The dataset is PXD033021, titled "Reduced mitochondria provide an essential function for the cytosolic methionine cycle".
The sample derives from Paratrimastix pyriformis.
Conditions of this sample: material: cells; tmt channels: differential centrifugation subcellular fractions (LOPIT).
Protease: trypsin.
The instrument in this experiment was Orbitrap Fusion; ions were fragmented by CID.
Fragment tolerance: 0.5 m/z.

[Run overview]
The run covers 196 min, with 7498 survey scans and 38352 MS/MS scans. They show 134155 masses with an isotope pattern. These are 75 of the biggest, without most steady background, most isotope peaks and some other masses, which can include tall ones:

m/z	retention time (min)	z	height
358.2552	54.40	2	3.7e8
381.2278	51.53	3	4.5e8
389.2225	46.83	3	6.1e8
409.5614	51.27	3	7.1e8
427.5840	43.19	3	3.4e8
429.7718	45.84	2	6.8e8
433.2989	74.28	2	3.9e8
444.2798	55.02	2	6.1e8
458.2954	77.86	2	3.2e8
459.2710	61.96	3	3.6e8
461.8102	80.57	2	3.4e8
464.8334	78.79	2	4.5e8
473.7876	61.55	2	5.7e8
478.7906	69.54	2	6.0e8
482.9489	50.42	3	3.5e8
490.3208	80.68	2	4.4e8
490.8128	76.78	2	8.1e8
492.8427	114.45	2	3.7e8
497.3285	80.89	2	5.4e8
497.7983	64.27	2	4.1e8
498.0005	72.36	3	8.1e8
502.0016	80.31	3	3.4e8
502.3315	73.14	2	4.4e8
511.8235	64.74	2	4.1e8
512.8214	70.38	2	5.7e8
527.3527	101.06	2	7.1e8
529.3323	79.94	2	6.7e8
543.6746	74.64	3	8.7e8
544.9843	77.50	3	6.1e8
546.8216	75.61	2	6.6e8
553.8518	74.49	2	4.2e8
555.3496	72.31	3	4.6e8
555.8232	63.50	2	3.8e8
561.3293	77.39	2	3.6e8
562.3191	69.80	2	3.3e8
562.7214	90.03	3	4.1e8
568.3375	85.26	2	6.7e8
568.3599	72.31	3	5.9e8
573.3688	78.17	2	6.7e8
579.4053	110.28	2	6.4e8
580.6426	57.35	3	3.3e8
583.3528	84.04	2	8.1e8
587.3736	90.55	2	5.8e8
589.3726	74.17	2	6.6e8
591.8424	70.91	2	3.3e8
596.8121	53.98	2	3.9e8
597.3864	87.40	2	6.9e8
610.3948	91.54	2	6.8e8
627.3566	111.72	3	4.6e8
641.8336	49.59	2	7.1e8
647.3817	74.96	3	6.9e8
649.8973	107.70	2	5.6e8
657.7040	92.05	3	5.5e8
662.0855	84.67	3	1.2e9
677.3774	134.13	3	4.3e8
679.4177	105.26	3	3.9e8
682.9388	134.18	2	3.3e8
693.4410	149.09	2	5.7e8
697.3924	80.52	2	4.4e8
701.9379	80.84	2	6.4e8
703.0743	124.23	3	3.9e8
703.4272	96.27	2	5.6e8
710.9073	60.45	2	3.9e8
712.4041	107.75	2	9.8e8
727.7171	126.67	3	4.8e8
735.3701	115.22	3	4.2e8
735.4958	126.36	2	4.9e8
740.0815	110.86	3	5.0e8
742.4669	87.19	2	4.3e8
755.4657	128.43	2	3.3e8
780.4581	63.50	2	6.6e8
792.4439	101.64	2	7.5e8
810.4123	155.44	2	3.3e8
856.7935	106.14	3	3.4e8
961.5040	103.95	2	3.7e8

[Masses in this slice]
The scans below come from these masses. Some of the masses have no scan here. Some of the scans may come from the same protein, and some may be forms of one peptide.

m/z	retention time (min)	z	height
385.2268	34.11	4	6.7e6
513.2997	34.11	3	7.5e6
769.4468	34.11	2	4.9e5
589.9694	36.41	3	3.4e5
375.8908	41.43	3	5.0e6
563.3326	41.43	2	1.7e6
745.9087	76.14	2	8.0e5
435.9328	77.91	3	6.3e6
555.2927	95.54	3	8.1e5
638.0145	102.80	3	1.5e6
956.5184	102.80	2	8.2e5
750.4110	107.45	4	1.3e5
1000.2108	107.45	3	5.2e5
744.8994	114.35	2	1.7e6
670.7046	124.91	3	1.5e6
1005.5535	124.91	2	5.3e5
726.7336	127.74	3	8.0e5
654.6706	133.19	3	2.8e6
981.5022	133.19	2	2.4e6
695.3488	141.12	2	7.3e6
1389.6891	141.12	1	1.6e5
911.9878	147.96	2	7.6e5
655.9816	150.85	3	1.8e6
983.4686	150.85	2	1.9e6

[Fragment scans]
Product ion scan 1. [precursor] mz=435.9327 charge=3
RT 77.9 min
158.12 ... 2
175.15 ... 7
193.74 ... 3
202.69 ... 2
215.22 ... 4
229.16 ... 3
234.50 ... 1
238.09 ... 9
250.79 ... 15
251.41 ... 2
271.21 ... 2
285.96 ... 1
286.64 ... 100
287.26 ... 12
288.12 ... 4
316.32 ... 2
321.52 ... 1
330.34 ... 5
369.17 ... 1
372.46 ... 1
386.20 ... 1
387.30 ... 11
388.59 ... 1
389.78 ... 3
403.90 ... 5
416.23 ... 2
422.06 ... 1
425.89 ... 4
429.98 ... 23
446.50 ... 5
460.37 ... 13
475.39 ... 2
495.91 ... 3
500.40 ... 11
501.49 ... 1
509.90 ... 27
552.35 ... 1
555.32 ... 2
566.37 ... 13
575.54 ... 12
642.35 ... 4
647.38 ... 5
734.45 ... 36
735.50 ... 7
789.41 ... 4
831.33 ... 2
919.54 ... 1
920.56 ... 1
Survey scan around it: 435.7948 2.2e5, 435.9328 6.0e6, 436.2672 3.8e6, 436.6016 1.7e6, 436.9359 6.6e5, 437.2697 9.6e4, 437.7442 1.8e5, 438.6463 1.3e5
Rank 1: (tmt)-RADSFIVLR (prob. 99%)
Protein: Actin-related protein 2/3 complex subunit 4 (PAPYR_2149, A0ABQ8UVG5)
Marked peaks: y1 175.15; b1++ 193.74; b2++ 229.16; y4++ 250.79; y2-NH3 271.21; b3++ 286.64; b4++ 330.34; y3 387.30; b5++ 403.90; y7-H2O++ 416.23; precursor-H2O+++ 429.98; b6++ 460.37; y4 500.40; y4 iso1 501.49; b7++ 509.90; b8++ 566.37; b4-NH3 642.35; y5 647.38; y6 734.45; y6 iso1 735.50; b5-NH3 789.41; b6 919.54

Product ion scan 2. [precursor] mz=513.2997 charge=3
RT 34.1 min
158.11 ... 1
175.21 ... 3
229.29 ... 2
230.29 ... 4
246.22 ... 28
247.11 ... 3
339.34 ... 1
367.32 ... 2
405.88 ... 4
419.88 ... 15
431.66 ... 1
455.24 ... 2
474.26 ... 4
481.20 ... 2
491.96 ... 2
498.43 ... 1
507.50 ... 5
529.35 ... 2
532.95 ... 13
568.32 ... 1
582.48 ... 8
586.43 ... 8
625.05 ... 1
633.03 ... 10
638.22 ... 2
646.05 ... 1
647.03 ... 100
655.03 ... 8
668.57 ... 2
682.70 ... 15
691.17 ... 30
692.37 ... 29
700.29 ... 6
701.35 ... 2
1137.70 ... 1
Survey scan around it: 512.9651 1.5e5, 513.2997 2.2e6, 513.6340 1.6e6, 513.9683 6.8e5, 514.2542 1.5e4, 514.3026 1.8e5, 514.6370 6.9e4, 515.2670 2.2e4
Rank 1: (tmt)-HNK(tmt)PEVEAR (prob. 99%)
Protein: Actin-related protein 2/3 complex subunit 4 (PAPYR_2149, A0ABQ8UVG5)
Marked peaks: y1 175.21; y2 246.22; b1 367.32; b3++ 419.88; y4 474.26; precursor-H2O+++ 507.50; b5++ 532.95; b6++ 582.48; b7++ 647.03; b8++ 682.70; y6 700.29; y6 iso1 701.35

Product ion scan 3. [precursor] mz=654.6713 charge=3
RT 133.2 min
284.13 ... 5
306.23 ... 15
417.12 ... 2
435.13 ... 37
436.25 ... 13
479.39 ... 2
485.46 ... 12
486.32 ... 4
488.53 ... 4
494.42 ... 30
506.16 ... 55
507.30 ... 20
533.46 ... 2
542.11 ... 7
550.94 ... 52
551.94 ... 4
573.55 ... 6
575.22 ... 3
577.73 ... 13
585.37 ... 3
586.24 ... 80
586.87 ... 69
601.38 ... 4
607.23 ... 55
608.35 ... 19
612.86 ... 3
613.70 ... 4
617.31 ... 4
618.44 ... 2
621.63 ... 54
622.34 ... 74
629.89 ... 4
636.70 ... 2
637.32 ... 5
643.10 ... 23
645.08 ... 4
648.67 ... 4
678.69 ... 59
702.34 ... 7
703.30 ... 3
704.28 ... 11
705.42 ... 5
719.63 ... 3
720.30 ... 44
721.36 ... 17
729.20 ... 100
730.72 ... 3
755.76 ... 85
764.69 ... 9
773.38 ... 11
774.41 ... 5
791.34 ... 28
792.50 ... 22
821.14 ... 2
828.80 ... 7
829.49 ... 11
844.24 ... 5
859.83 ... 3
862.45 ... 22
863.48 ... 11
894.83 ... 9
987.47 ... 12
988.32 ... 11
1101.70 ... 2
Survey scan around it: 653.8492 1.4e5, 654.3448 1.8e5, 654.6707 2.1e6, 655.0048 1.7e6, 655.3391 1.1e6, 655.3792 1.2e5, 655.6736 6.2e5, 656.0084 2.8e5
Rank 1: (tmt)-WSNSPADIAALTAEMR (prob. 99%)
Protein: Serine/threonine-protein kinase CTR1 (PAPYR_4122, A0ABQ8UKI7)
Marked peaks: y2 306.23; y3-H2O 417.12; y3 435.13; y3 iso1 436.25; b7++ 494.42; y4 506.16; y4 iso1 507.30; b8++ 550.94; b9-H2O++ or b9-NH3++ 577.73; b9++ 586.24; y5 607.23; y5 iso1 608.35; b10-H2O++ 612.86; b3 617.31; b10++ 621.63; y12++ 629.89; b11++ 678.69; y6-H2O 702.34; b4 704.28; b4 iso1 705.42; y6 720.30; y6 iso1 721.36; b12++ 729.20; b13++ or y15-H2O++ 764.69; y7-H2O or a5 773.38; y7 791.34; y8 862.45; y8 iso1 863.48; b15++ 894.83; b7 987.47

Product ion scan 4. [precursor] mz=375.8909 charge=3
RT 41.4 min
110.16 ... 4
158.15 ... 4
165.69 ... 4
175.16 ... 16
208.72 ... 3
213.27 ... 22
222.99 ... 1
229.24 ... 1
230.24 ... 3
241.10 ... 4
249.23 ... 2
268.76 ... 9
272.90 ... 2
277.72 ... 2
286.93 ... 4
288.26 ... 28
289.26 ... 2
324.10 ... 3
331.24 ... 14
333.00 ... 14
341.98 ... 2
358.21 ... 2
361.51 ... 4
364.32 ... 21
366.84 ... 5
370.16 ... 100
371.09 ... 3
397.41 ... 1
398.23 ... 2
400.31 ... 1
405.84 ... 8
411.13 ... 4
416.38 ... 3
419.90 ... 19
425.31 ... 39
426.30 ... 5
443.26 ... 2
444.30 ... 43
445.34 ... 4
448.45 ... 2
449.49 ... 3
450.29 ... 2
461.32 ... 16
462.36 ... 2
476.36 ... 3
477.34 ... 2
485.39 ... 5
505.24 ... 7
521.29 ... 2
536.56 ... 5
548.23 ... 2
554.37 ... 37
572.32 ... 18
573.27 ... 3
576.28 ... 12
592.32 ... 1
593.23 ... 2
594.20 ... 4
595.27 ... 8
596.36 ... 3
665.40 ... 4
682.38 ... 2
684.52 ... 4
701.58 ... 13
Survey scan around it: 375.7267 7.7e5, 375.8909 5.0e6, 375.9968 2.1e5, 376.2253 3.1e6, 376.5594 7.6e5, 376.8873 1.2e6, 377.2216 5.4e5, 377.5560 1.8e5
Rank 1: (tmt)-TLQEHIR (prob. 99%)
Protein: Zinc finger protein (PAPYR_7036, A0ABQ8UDX1)
Marked peaks: immonium H 110.16; y1-NH3 158.15; y1 175.16; y3++ 213.27; y4-H2O++ 268.76; y2 288.26; b1 331.24; precursor-H2O+++ 370.16; a2 416.38; b5++ 419.90; y3 425.31; b2 444.30; b2 iso1 445.34; b6++ 476.36; y4 554.37; b3 572.32; b3 iso1 573.27; y5-NH3 665.40; y5 682.38; b4 701.58

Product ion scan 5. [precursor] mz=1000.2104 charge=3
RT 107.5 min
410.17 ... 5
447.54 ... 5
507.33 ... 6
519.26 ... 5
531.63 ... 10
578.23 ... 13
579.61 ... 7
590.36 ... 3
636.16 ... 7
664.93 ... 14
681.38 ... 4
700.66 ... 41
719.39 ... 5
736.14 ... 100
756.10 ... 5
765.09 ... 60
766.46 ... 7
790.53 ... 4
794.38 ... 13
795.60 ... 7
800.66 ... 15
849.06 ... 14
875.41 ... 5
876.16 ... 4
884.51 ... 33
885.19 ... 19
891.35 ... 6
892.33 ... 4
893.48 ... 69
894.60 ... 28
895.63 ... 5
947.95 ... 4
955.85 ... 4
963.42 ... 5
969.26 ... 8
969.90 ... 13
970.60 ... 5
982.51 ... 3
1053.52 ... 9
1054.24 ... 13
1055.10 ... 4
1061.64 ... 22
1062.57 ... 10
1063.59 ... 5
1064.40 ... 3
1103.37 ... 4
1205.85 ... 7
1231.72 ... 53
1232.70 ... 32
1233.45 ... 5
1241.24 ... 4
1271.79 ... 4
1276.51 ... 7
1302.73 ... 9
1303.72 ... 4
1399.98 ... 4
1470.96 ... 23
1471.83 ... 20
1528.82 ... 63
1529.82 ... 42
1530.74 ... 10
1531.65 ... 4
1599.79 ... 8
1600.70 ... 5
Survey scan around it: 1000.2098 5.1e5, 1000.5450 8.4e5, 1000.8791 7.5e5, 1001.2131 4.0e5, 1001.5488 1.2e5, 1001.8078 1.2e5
Rank 1: (tmt)-SHNLLVPAPLGAAPEAPATATAEAATATR (prob. 99%)
Protein: Get3/AsnA (PAPYR_7990, A0ABQ8UBM9)
Marked peaks: b6++ 447.54; y5 519.26; b8++ 531.63; y6 590.36; b11++ 664.93; b4 681.38; b12++ 700.66; y7 719.39; b13++ 736.14; y16++ 765.09; a5 766.46; y8 790.53; b5 794.38; y17++ 800.66; b15++ 849.06; b16++ 884.51; y9 891.35; y9 iso1 892.33; b6 893.48; b6 iso1 894.60; y21++ 969.90; y23++ 1053.52; b8 1061.64; b8 iso1 1062.57; y24++ 1103.37; y13 1231.72; y13 iso1 1232.70; b10 1271.79; b25++ 1276.51; y14 1302.73; y14 iso1 1303.72; b12 1399.98; b13 1470.96; b13 iso1 1471.83; y16 1528.82; y16 iso1 1529.82; y17 1599.79; y17 iso1 1600.70

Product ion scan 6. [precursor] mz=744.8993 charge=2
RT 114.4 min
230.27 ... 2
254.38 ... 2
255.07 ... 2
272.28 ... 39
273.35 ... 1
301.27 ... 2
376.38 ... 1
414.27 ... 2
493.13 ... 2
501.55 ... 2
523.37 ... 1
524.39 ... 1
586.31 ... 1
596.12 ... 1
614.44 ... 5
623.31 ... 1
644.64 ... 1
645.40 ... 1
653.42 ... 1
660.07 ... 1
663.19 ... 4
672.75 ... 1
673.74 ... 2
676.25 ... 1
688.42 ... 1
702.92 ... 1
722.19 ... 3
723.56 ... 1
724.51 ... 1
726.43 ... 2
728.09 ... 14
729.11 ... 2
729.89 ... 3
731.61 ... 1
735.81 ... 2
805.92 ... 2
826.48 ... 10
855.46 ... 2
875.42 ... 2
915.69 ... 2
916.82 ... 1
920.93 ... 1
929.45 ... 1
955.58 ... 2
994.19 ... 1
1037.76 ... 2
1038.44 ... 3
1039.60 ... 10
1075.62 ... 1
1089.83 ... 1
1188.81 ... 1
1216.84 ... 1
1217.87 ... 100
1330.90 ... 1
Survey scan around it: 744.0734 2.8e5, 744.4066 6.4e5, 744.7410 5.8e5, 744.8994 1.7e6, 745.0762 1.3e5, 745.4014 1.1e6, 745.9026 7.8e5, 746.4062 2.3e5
Rank 1: (tmt)-AISLPDEFDPR (prob. 99%)
Protein: Cathepsin B (PAPYR_4682, A0ABQ8UM78)
Marked peaks: y2 272.28; b4 614.44; y5 663.19; precursor-H2O++ 735.81; b6 826.48; b7 955.58; b9 1217.87

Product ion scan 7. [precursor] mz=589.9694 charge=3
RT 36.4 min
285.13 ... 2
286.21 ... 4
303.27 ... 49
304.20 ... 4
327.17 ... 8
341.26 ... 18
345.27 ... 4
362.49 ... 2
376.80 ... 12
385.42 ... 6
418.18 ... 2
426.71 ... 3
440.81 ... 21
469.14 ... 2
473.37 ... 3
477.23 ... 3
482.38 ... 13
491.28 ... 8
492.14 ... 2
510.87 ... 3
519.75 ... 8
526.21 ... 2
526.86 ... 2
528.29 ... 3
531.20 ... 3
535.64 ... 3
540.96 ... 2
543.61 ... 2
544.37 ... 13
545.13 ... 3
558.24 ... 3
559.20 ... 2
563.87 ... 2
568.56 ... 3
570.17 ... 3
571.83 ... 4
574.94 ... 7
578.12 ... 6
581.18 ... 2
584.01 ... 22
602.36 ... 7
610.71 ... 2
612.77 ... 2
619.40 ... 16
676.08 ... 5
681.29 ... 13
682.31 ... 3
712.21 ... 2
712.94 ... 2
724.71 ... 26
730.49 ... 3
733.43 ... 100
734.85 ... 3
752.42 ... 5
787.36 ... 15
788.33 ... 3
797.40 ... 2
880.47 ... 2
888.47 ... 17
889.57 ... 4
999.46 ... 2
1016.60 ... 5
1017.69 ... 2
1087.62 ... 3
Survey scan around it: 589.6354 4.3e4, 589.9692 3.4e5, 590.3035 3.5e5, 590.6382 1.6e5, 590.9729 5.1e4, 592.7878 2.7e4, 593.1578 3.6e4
Rank 1: (tmt)-DQAHAQTGQALDQR (prob. 99%)
Protein: Uncharacterized protein (PAPYR_8153, A0ABQ8UIE0)
Marked peaks: y2-NH3 286.21; y2 303.27; b4++ 341.26; b1 345.27; b5++ 376.80; y3 418.18; b6++ 440.81; b2 473.37; b7-H2O++ 482.38; b7++ 491.28; b8++ 519.75; b3 544.37; y5 602.36; b10++ 619.40; b11++ 676.08; b4 681.29; b4 iso1 682.31; b12-H2O++ or b12-NH3++ 724.71; y6 730.49; b12++ 733.43; b5 752.42; y7 787.36; y7 iso1 788.33; b6 880.47; y8 888.47; y8 iso1 889.57; y9 1016.60; y9 iso1 1017.69; y10 1087.62

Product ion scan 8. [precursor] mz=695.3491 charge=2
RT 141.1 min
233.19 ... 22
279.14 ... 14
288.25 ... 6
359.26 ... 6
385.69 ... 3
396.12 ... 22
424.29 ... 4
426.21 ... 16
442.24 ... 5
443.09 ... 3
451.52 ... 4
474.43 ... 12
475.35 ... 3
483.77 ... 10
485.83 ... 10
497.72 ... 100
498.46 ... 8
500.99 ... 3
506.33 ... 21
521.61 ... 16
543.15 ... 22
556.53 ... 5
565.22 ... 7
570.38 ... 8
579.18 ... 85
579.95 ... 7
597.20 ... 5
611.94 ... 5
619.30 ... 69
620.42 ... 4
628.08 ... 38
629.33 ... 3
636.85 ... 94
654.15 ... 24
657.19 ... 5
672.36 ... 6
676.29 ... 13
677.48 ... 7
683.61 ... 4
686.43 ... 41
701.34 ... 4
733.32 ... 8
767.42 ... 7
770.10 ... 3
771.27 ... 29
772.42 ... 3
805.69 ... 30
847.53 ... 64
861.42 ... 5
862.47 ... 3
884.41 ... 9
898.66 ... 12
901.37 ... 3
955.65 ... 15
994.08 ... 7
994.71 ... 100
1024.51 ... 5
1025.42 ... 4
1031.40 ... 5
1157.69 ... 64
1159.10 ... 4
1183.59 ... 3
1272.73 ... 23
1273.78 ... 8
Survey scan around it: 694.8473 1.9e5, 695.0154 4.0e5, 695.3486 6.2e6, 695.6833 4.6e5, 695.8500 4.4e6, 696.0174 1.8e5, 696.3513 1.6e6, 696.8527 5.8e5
Rank 1: (tmt)-EFIGGNFYDV (prob. 99%)
Protein: Serine/threonine-protein kinase CTR1 (PAPYR_4122, A0ABQ8UKI7)
Marked peaks: y2 233.19; b1 359.26; y3 396.12; b2 506.33; y4 543.15; b3 619.30; b3 iso1 620.42; y5 657.19; b4 676.29; b4 iso1 677.48; precursor-H2O++ 686.43; b5 733.32; y7 771.27; y7 iso1 772.42; b6 847.53; y8 884.41; b7 994.71; y9 1031.40; b8 1157.69; b9 1272.73; b9 iso1 1273.78

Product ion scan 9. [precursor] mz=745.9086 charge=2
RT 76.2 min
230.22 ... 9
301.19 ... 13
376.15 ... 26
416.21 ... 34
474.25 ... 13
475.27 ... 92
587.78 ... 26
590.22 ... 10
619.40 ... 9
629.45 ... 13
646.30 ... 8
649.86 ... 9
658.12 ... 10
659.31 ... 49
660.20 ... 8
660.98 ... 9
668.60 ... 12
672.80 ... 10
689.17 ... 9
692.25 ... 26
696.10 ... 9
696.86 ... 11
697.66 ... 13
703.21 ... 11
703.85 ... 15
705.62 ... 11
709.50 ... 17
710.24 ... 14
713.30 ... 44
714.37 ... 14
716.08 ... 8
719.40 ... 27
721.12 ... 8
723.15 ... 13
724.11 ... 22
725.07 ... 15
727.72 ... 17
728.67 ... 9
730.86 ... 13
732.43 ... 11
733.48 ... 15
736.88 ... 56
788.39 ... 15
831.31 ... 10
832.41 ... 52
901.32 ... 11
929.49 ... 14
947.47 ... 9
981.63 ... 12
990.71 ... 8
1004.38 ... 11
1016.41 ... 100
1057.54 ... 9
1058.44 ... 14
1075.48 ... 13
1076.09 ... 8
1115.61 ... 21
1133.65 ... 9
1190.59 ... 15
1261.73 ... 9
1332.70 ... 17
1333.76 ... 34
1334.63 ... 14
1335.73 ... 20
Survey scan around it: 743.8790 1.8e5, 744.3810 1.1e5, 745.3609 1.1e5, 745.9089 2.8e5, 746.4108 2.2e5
Rank 1: (tmt)-ADQDELDVK(tmt) (prob. 99%)
Protein: Uncharacterized protein (PAPYR_8153, A0ABQ8UIE0)
Marked peaks: b1 301.19; y1 376.15; b2 416.21; y6++ 474.25; y2 475.27; y3 590.22; b4 659.31; b4 iso1 660.20; precursor-H2O++ 736.88; b5 788.39; y5 832.41; b6 901.32; y6-H2O 929.49; y6 947.47; b7 1016.41; y7-H2O 1057.54; y7 1075.48; b8 1115.61; y8 1190.59

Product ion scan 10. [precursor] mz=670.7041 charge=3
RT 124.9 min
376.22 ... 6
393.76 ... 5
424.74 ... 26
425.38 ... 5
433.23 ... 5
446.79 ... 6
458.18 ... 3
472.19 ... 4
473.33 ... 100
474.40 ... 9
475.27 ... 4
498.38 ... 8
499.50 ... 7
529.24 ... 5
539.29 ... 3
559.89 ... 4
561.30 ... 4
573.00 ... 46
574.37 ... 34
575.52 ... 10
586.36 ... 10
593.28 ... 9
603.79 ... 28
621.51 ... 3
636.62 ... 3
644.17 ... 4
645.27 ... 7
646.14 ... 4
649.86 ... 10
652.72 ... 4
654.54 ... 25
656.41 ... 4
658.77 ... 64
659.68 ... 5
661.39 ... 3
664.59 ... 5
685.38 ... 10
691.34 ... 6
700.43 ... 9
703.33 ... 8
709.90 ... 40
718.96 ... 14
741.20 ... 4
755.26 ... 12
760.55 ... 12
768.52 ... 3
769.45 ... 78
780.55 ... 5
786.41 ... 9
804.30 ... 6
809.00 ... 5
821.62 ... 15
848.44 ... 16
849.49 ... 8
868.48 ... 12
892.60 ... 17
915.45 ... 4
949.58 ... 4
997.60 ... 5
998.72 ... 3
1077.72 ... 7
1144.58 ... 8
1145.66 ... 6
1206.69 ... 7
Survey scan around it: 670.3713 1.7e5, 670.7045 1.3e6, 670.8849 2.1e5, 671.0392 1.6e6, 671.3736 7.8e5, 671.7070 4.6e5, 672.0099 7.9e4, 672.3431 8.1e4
Rank 1: (tmt)-MLSLFAGQETETPK(tmt) (prob. 99%)
Protein: Serine/threonine-protein kinase CTR1 (PAPYR_4122, A0ABQ8UKI7)
Marked peaks: y1 376.22; y2 473.33; b8++ 539.29; y8++ 559.89; b3 561.30; y3 574.37; y3 iso1 575.52; y9-H2O++ 586.36; b9++ 603.79; b10++ 654.54; b4-H2O 656.41; y4-H2O 685.38; y4 703.33; b11-H2O++ 709.90; b11++ 718.96; y5-H2O 786.41; b5 821.62; b6 892.60; y6-H2O 915.45; b7 949.58; b8 1077.72; b9 1206.69

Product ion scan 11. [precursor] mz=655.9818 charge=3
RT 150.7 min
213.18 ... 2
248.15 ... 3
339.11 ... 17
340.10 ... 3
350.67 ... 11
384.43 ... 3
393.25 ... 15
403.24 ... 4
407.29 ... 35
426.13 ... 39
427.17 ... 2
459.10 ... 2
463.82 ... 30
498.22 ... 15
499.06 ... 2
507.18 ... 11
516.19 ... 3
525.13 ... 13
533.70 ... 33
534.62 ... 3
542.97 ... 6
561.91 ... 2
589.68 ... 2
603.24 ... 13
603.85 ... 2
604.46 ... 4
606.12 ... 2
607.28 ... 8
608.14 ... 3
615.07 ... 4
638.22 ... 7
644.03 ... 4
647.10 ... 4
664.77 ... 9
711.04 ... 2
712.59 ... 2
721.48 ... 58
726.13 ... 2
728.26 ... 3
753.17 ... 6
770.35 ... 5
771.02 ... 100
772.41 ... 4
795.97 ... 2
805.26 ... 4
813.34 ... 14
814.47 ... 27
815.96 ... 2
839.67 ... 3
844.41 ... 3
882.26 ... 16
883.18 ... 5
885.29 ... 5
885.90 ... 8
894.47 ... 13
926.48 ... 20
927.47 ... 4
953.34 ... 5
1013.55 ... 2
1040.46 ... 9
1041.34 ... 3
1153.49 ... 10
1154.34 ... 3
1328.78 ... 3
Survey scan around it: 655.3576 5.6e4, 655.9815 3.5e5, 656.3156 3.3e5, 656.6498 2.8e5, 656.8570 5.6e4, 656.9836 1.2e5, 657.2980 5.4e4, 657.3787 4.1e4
Rank 1: (tmt)-GAMNPIISAEDIVSC(cam)C(cam) (prob. 99%)
Protein: Cathepsin B (PAPYR_4682, A0ABQ8UM78)
Marked peaks: y2 339.11; b5++ 350.67; b6++ 407.29; y3 426.13; y3 iso1 427.17; b7++ 463.82; b8-H2O++ 498.22; y4-H2O or b8++ 507.18; y4 525.13; b9-H2O++ 533.70; b9++ 542.97; b4 603.24; b10++ 607.28; y5 638.22; b11++ 664.77; b12++ 721.48; y6 753.17; b13++ 771.02; b6 813.34; b14++ 814.47; y7 882.26; y7 iso1 883.18; b15++ 894.47; b7 926.48; b7 iso1 927.47; y8 953.34; b8 1013.55; y9 1040.46; y9 iso1 1041.34; y10 1153.49; y10 iso1 1154.34; b11 1328.78

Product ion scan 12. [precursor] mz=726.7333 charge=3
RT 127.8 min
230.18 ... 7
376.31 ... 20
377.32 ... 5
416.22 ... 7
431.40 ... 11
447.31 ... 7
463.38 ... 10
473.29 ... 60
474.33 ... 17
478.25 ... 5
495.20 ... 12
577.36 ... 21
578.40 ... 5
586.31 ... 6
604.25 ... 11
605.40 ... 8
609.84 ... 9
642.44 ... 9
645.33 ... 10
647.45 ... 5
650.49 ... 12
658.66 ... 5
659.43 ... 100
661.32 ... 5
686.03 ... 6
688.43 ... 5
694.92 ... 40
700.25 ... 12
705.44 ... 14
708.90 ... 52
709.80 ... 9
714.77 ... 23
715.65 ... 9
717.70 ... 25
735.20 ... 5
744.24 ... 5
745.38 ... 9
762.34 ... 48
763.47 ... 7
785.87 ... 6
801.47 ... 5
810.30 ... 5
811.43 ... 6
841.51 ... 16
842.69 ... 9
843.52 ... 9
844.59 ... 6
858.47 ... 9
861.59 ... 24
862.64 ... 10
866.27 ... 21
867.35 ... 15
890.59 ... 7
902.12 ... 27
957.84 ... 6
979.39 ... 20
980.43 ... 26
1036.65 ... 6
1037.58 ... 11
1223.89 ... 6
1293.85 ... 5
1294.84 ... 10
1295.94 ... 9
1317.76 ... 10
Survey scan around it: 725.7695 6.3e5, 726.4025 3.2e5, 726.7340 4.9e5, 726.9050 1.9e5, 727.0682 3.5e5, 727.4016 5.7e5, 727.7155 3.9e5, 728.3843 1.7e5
Rank 1: (tmt)-LTDLSMVDNVVGQNSK(tmt) (prob. 99%)
Protein: Serine/threonine-protein kinase CTR1 (PAPYR_4122, A0ABQ8UKI7)
Marked peaks: y1 376.31; y1 iso1 377.32; y6++ 431.40; y2 463.38; y3 577.36; y3 iso1 578.40; y9-H2O++ 586.31; b9++ 609.84; y10++ 645.33; b10-H2O++ 650.49; b10++ 659.43; y4-NH3 688.43; y4 705.44; b11++ 708.90; y5 762.34; y5 iso1 763.47; y6-H2O 843.52; b14++ 858.47; y6 861.59; y6 iso1 862.64; b6 890.59; b15++ 902.12; b10 1317.76

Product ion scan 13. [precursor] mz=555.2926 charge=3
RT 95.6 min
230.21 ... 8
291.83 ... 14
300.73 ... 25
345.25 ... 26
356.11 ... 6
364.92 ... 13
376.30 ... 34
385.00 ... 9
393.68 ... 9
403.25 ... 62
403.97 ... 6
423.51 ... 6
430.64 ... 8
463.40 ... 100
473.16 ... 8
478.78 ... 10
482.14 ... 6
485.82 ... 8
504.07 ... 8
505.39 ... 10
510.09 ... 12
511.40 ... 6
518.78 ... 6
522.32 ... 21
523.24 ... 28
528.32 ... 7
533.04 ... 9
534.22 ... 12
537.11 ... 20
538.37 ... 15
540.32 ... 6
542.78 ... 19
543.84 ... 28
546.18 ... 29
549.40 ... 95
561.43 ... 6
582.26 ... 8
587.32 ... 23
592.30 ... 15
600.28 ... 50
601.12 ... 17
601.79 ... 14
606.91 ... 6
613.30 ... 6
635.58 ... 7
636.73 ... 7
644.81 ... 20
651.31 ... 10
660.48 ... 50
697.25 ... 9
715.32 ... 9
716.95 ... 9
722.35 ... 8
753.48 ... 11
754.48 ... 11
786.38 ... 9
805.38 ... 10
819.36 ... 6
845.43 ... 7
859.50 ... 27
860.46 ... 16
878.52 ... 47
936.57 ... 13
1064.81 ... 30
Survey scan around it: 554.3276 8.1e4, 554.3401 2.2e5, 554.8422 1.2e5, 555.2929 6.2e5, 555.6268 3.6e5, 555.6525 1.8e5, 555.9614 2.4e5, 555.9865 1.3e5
Rank 1: (tmt)-DPWSYWHSK(tmt) (prob. 99%)
Protein: Cathepsin B (PAPYR_4682, A0ABQ8UM78)
Marked peaks: y3++ 300.73; b1 345.25; y1 376.30; y4++ 393.68; y2 463.40; y6++ 518.78; b6++ 533.04; precursor-H2O+++ 549.40; b7-H2O++ 592.30; y3 or a3 600.28; b8++ 644.81; y8++ 660.48; b4 715.32; y4 786.38; b5 878.52

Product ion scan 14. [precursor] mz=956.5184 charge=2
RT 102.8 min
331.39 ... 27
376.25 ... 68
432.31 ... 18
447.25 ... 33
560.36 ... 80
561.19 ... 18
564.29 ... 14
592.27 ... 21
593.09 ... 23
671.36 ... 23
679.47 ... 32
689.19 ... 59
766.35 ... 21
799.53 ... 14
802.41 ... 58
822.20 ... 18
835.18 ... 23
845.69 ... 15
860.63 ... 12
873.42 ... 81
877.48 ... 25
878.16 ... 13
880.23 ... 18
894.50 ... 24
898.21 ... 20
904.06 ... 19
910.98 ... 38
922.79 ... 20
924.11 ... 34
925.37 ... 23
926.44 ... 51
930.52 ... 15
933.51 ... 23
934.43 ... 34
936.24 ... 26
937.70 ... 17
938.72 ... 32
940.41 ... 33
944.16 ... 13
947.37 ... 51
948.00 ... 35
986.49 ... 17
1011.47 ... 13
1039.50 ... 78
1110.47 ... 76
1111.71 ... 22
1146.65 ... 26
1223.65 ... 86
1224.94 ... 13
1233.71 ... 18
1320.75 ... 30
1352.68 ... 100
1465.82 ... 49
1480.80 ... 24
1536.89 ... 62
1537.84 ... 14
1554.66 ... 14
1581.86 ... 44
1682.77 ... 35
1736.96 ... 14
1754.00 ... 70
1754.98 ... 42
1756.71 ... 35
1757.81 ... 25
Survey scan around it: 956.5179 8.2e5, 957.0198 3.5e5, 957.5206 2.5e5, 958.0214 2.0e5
Rank 1: (tmt)-TTC(cam)SSC(cam)LAIELAK(tmt) (prob. 99%)
Protein: Get3/AsnA (PAPYR_7990, A0ABQ8UBM9)
Marked peaks: b1 331.39; y1 376.25; b2 432.31; y2 447.25; y3 560.36; y3 iso1 561.19; a3 564.29; b3 592.27; y4-H2O 671.36; b4 679.47; y4 689.19; b5 766.35; y5 802.41; y6 873.42; b6 926.44; precursor-H2O++ 947.37; y7 986.49; a7 1011.47; b7 1039.50; b8 1110.47; y8 1146.65; b9 1223.65; y9 1233.71; y10 1320.75; b10 1352.68; b11 1465.82; y11 1480.80; b12 1536.89; b12 iso1 1537.84; y12 1581.86

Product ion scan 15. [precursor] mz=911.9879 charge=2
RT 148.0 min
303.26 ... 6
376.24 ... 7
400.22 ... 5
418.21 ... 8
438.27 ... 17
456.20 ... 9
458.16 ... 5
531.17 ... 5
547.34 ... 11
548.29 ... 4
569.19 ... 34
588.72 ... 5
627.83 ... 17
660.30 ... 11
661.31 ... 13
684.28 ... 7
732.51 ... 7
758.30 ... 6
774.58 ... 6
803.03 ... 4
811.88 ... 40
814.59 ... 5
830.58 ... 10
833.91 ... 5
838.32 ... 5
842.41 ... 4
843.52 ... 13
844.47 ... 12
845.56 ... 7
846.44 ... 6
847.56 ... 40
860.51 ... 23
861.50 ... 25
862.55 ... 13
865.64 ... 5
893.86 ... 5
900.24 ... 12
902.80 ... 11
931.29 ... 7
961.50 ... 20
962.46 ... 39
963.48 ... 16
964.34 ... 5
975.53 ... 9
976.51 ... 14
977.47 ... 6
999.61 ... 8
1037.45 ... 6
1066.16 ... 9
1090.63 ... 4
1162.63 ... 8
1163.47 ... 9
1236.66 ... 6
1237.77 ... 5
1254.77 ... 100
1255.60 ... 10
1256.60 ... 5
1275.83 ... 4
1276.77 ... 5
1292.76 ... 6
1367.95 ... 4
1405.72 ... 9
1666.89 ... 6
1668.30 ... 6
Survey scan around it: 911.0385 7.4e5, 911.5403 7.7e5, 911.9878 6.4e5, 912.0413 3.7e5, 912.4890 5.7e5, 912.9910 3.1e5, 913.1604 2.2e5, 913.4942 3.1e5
Rank 1: (ac)-SAPSALPGTLQNIIDQR (prob. 99%)
Protein: Get3/AsnA (PAPYR_7990, A0ABQ8UBM9)
Marked peaks: y2 303.26; y3-H2O 400.22; y3 418.21; b5-H2O 438.27; b5 456.20; y4 531.17; b6 569.19; y11++ 627.83; y12++ 684.28; y6 758.30; y15++ 811.88; y16++ 847.56; precursor-H2O++ 902.80; y8 999.61; a11 1037.45; b12-NH3 1162.63; y11-H2O 1236.66; y11 1254.77; y11 iso1 1255.60; b13-NH3 1275.83; b13 1292.76; b14 1405.72

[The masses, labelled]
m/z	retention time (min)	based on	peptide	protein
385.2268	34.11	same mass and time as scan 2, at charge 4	(tmt)-HNK(tmt)PEVEAR	Actin-related protein 2/3 complex subunit 4 (A0ABQ8UVG5)
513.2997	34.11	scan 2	(tmt)-HNK(tmt)PEVEAR	Actin-related protein 2/3 complex subunit 4 (A0ABQ8UVG5)
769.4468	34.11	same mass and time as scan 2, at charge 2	(tmt)-HNK(tmt)PEVEAR	Actin-related protein 2/3 complex subunit 4 (A0ABQ8UVG5)
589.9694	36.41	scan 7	(tmt)-DQAHAQTGQALDQR	Uncharacterized protein (A0ABQ8UIE0)
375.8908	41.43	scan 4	(tmt)-TLQEHIR	Zinc finger protein (A0ABQ8UDX1)
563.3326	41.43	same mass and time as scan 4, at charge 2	(tmt)-TLQEHIR	Zinc finger protein (A0ABQ8UDX1)
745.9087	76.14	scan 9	(tmt)-ADQDELDVK(tmt)	Uncharacterized protein (A0ABQ8UIE0)
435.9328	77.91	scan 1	(tmt)-RADSFIVLR	Actin-related protein 2/3 complex subunit 4 (A0ABQ8UVG5)
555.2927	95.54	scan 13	(tmt)-DPWSYWHSK(tmt)	Cathepsin B (A0ABQ8UM78)
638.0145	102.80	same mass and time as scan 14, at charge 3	(tmt)-TTC(cam)SSC(cam)LAIELAK(tmt)	Get3/AsnA (A0ABQ8UBM9)
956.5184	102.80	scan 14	(tmt)-TTC(cam)SSC(cam)LAIELAK(tmt)	Get3/AsnA (A0ABQ8UBM9)
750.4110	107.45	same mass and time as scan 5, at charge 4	(tmt)-SHNLLVPAPLGAAPEAPATATAEAATATR	Get3/AsnA (A0ABQ8UBM9)
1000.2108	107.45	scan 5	(tmt)-SHNLLVPAPLGAAPEAPATATAEAATATR	Get3/AsnA (A0ABQ8UBM9)
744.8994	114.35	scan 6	(tmt)-AISLPDEFDPR	Cathepsin B (A0ABQ8UM78)
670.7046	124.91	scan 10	(tmt)-MLSLFAGQETETPK(tmt)	Serine/threonine-protein kinase CTR1 (A0ABQ8UKI7)
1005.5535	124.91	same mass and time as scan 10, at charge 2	(tmt)-MLSLFAGQETETPK(tmt)	Serine/threonine-protein kinase CTR1 (A0ABQ8UKI7)
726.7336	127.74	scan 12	(tmt)-LTDLSMVDNVVGQNSK(tmt)	Serine/threonine-protein kinase CTR1 (A0ABQ8UKI7)
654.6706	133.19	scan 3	(tmt)-WSNSPADIAALTAEMR	Serine/threonine-protein kinase CTR1 (A0ABQ8UKI7)
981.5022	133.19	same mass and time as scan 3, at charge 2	(tmt)-WSNSPADIAALTAEMR	Serine/threonine-protein kinase CTR1 (A0ABQ8UKI7)
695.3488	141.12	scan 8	(tmt)-EFIGGNFYDV	Serine/threonine-protein kinase CTR1 (A0ABQ8UKI7)
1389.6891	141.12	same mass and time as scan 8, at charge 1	(tmt)-EFIGGNFYDV	Serine/threonine-protein kinase CTR1 (A0ABQ8UKI7)
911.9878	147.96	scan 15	(ac)-SAPSALPGTLQNIIDQR	Get3/AsnA (A0ABQ8UBM9)
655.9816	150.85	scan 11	(tmt)-GAMNPIISAEDIVSC(cam)C(cam)	Cathepsin B (A0ABQ8UM78)
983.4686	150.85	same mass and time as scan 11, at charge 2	(tmt)-GAMNPIISAEDIVSC(cam)C(cam)	Cathepsin B (A0ABQ8UM78)

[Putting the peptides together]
- Scans 1 and 2: 2 peptides of Actin-related protein 2/3 complex subunit 4 (PAPYR_2149, A0ABQ8UVG5). These scans cover residues 529-537 and 593-601 of its 666 residues.
- Scans 3, 8, 10 and 12: 4 peptides of Serine/threonine-protein kinase CTR1 (PAPYR_4122, A0ABQ8UKI7). These scans cover residues 492-507, 2409-2424, 2684-2697 and 2871-2880 of its 2880 residues.
- Scans 5, 14 and 15: 3 peptides of Get3/AsnA (PAPYR_7990, A0ABQ8UBM9). These scans cover residues 2-18, 34-46 and 525-553 of its 553 residues.
- Scans 6, 11 and 13: 3 peptides of Cathepsin B (PAPYR_4682, A0ABQ8UM78). These scans cover residues 77-87, 128-143 and 165-173 of its 338 residues.
- Scans 7 and 9: 2 peptides of Uncharacterized protein (PAPYR_8153, A0ABQ8UIE0). These scans cover residues 58-66 and 771-784 of its 1211 residues.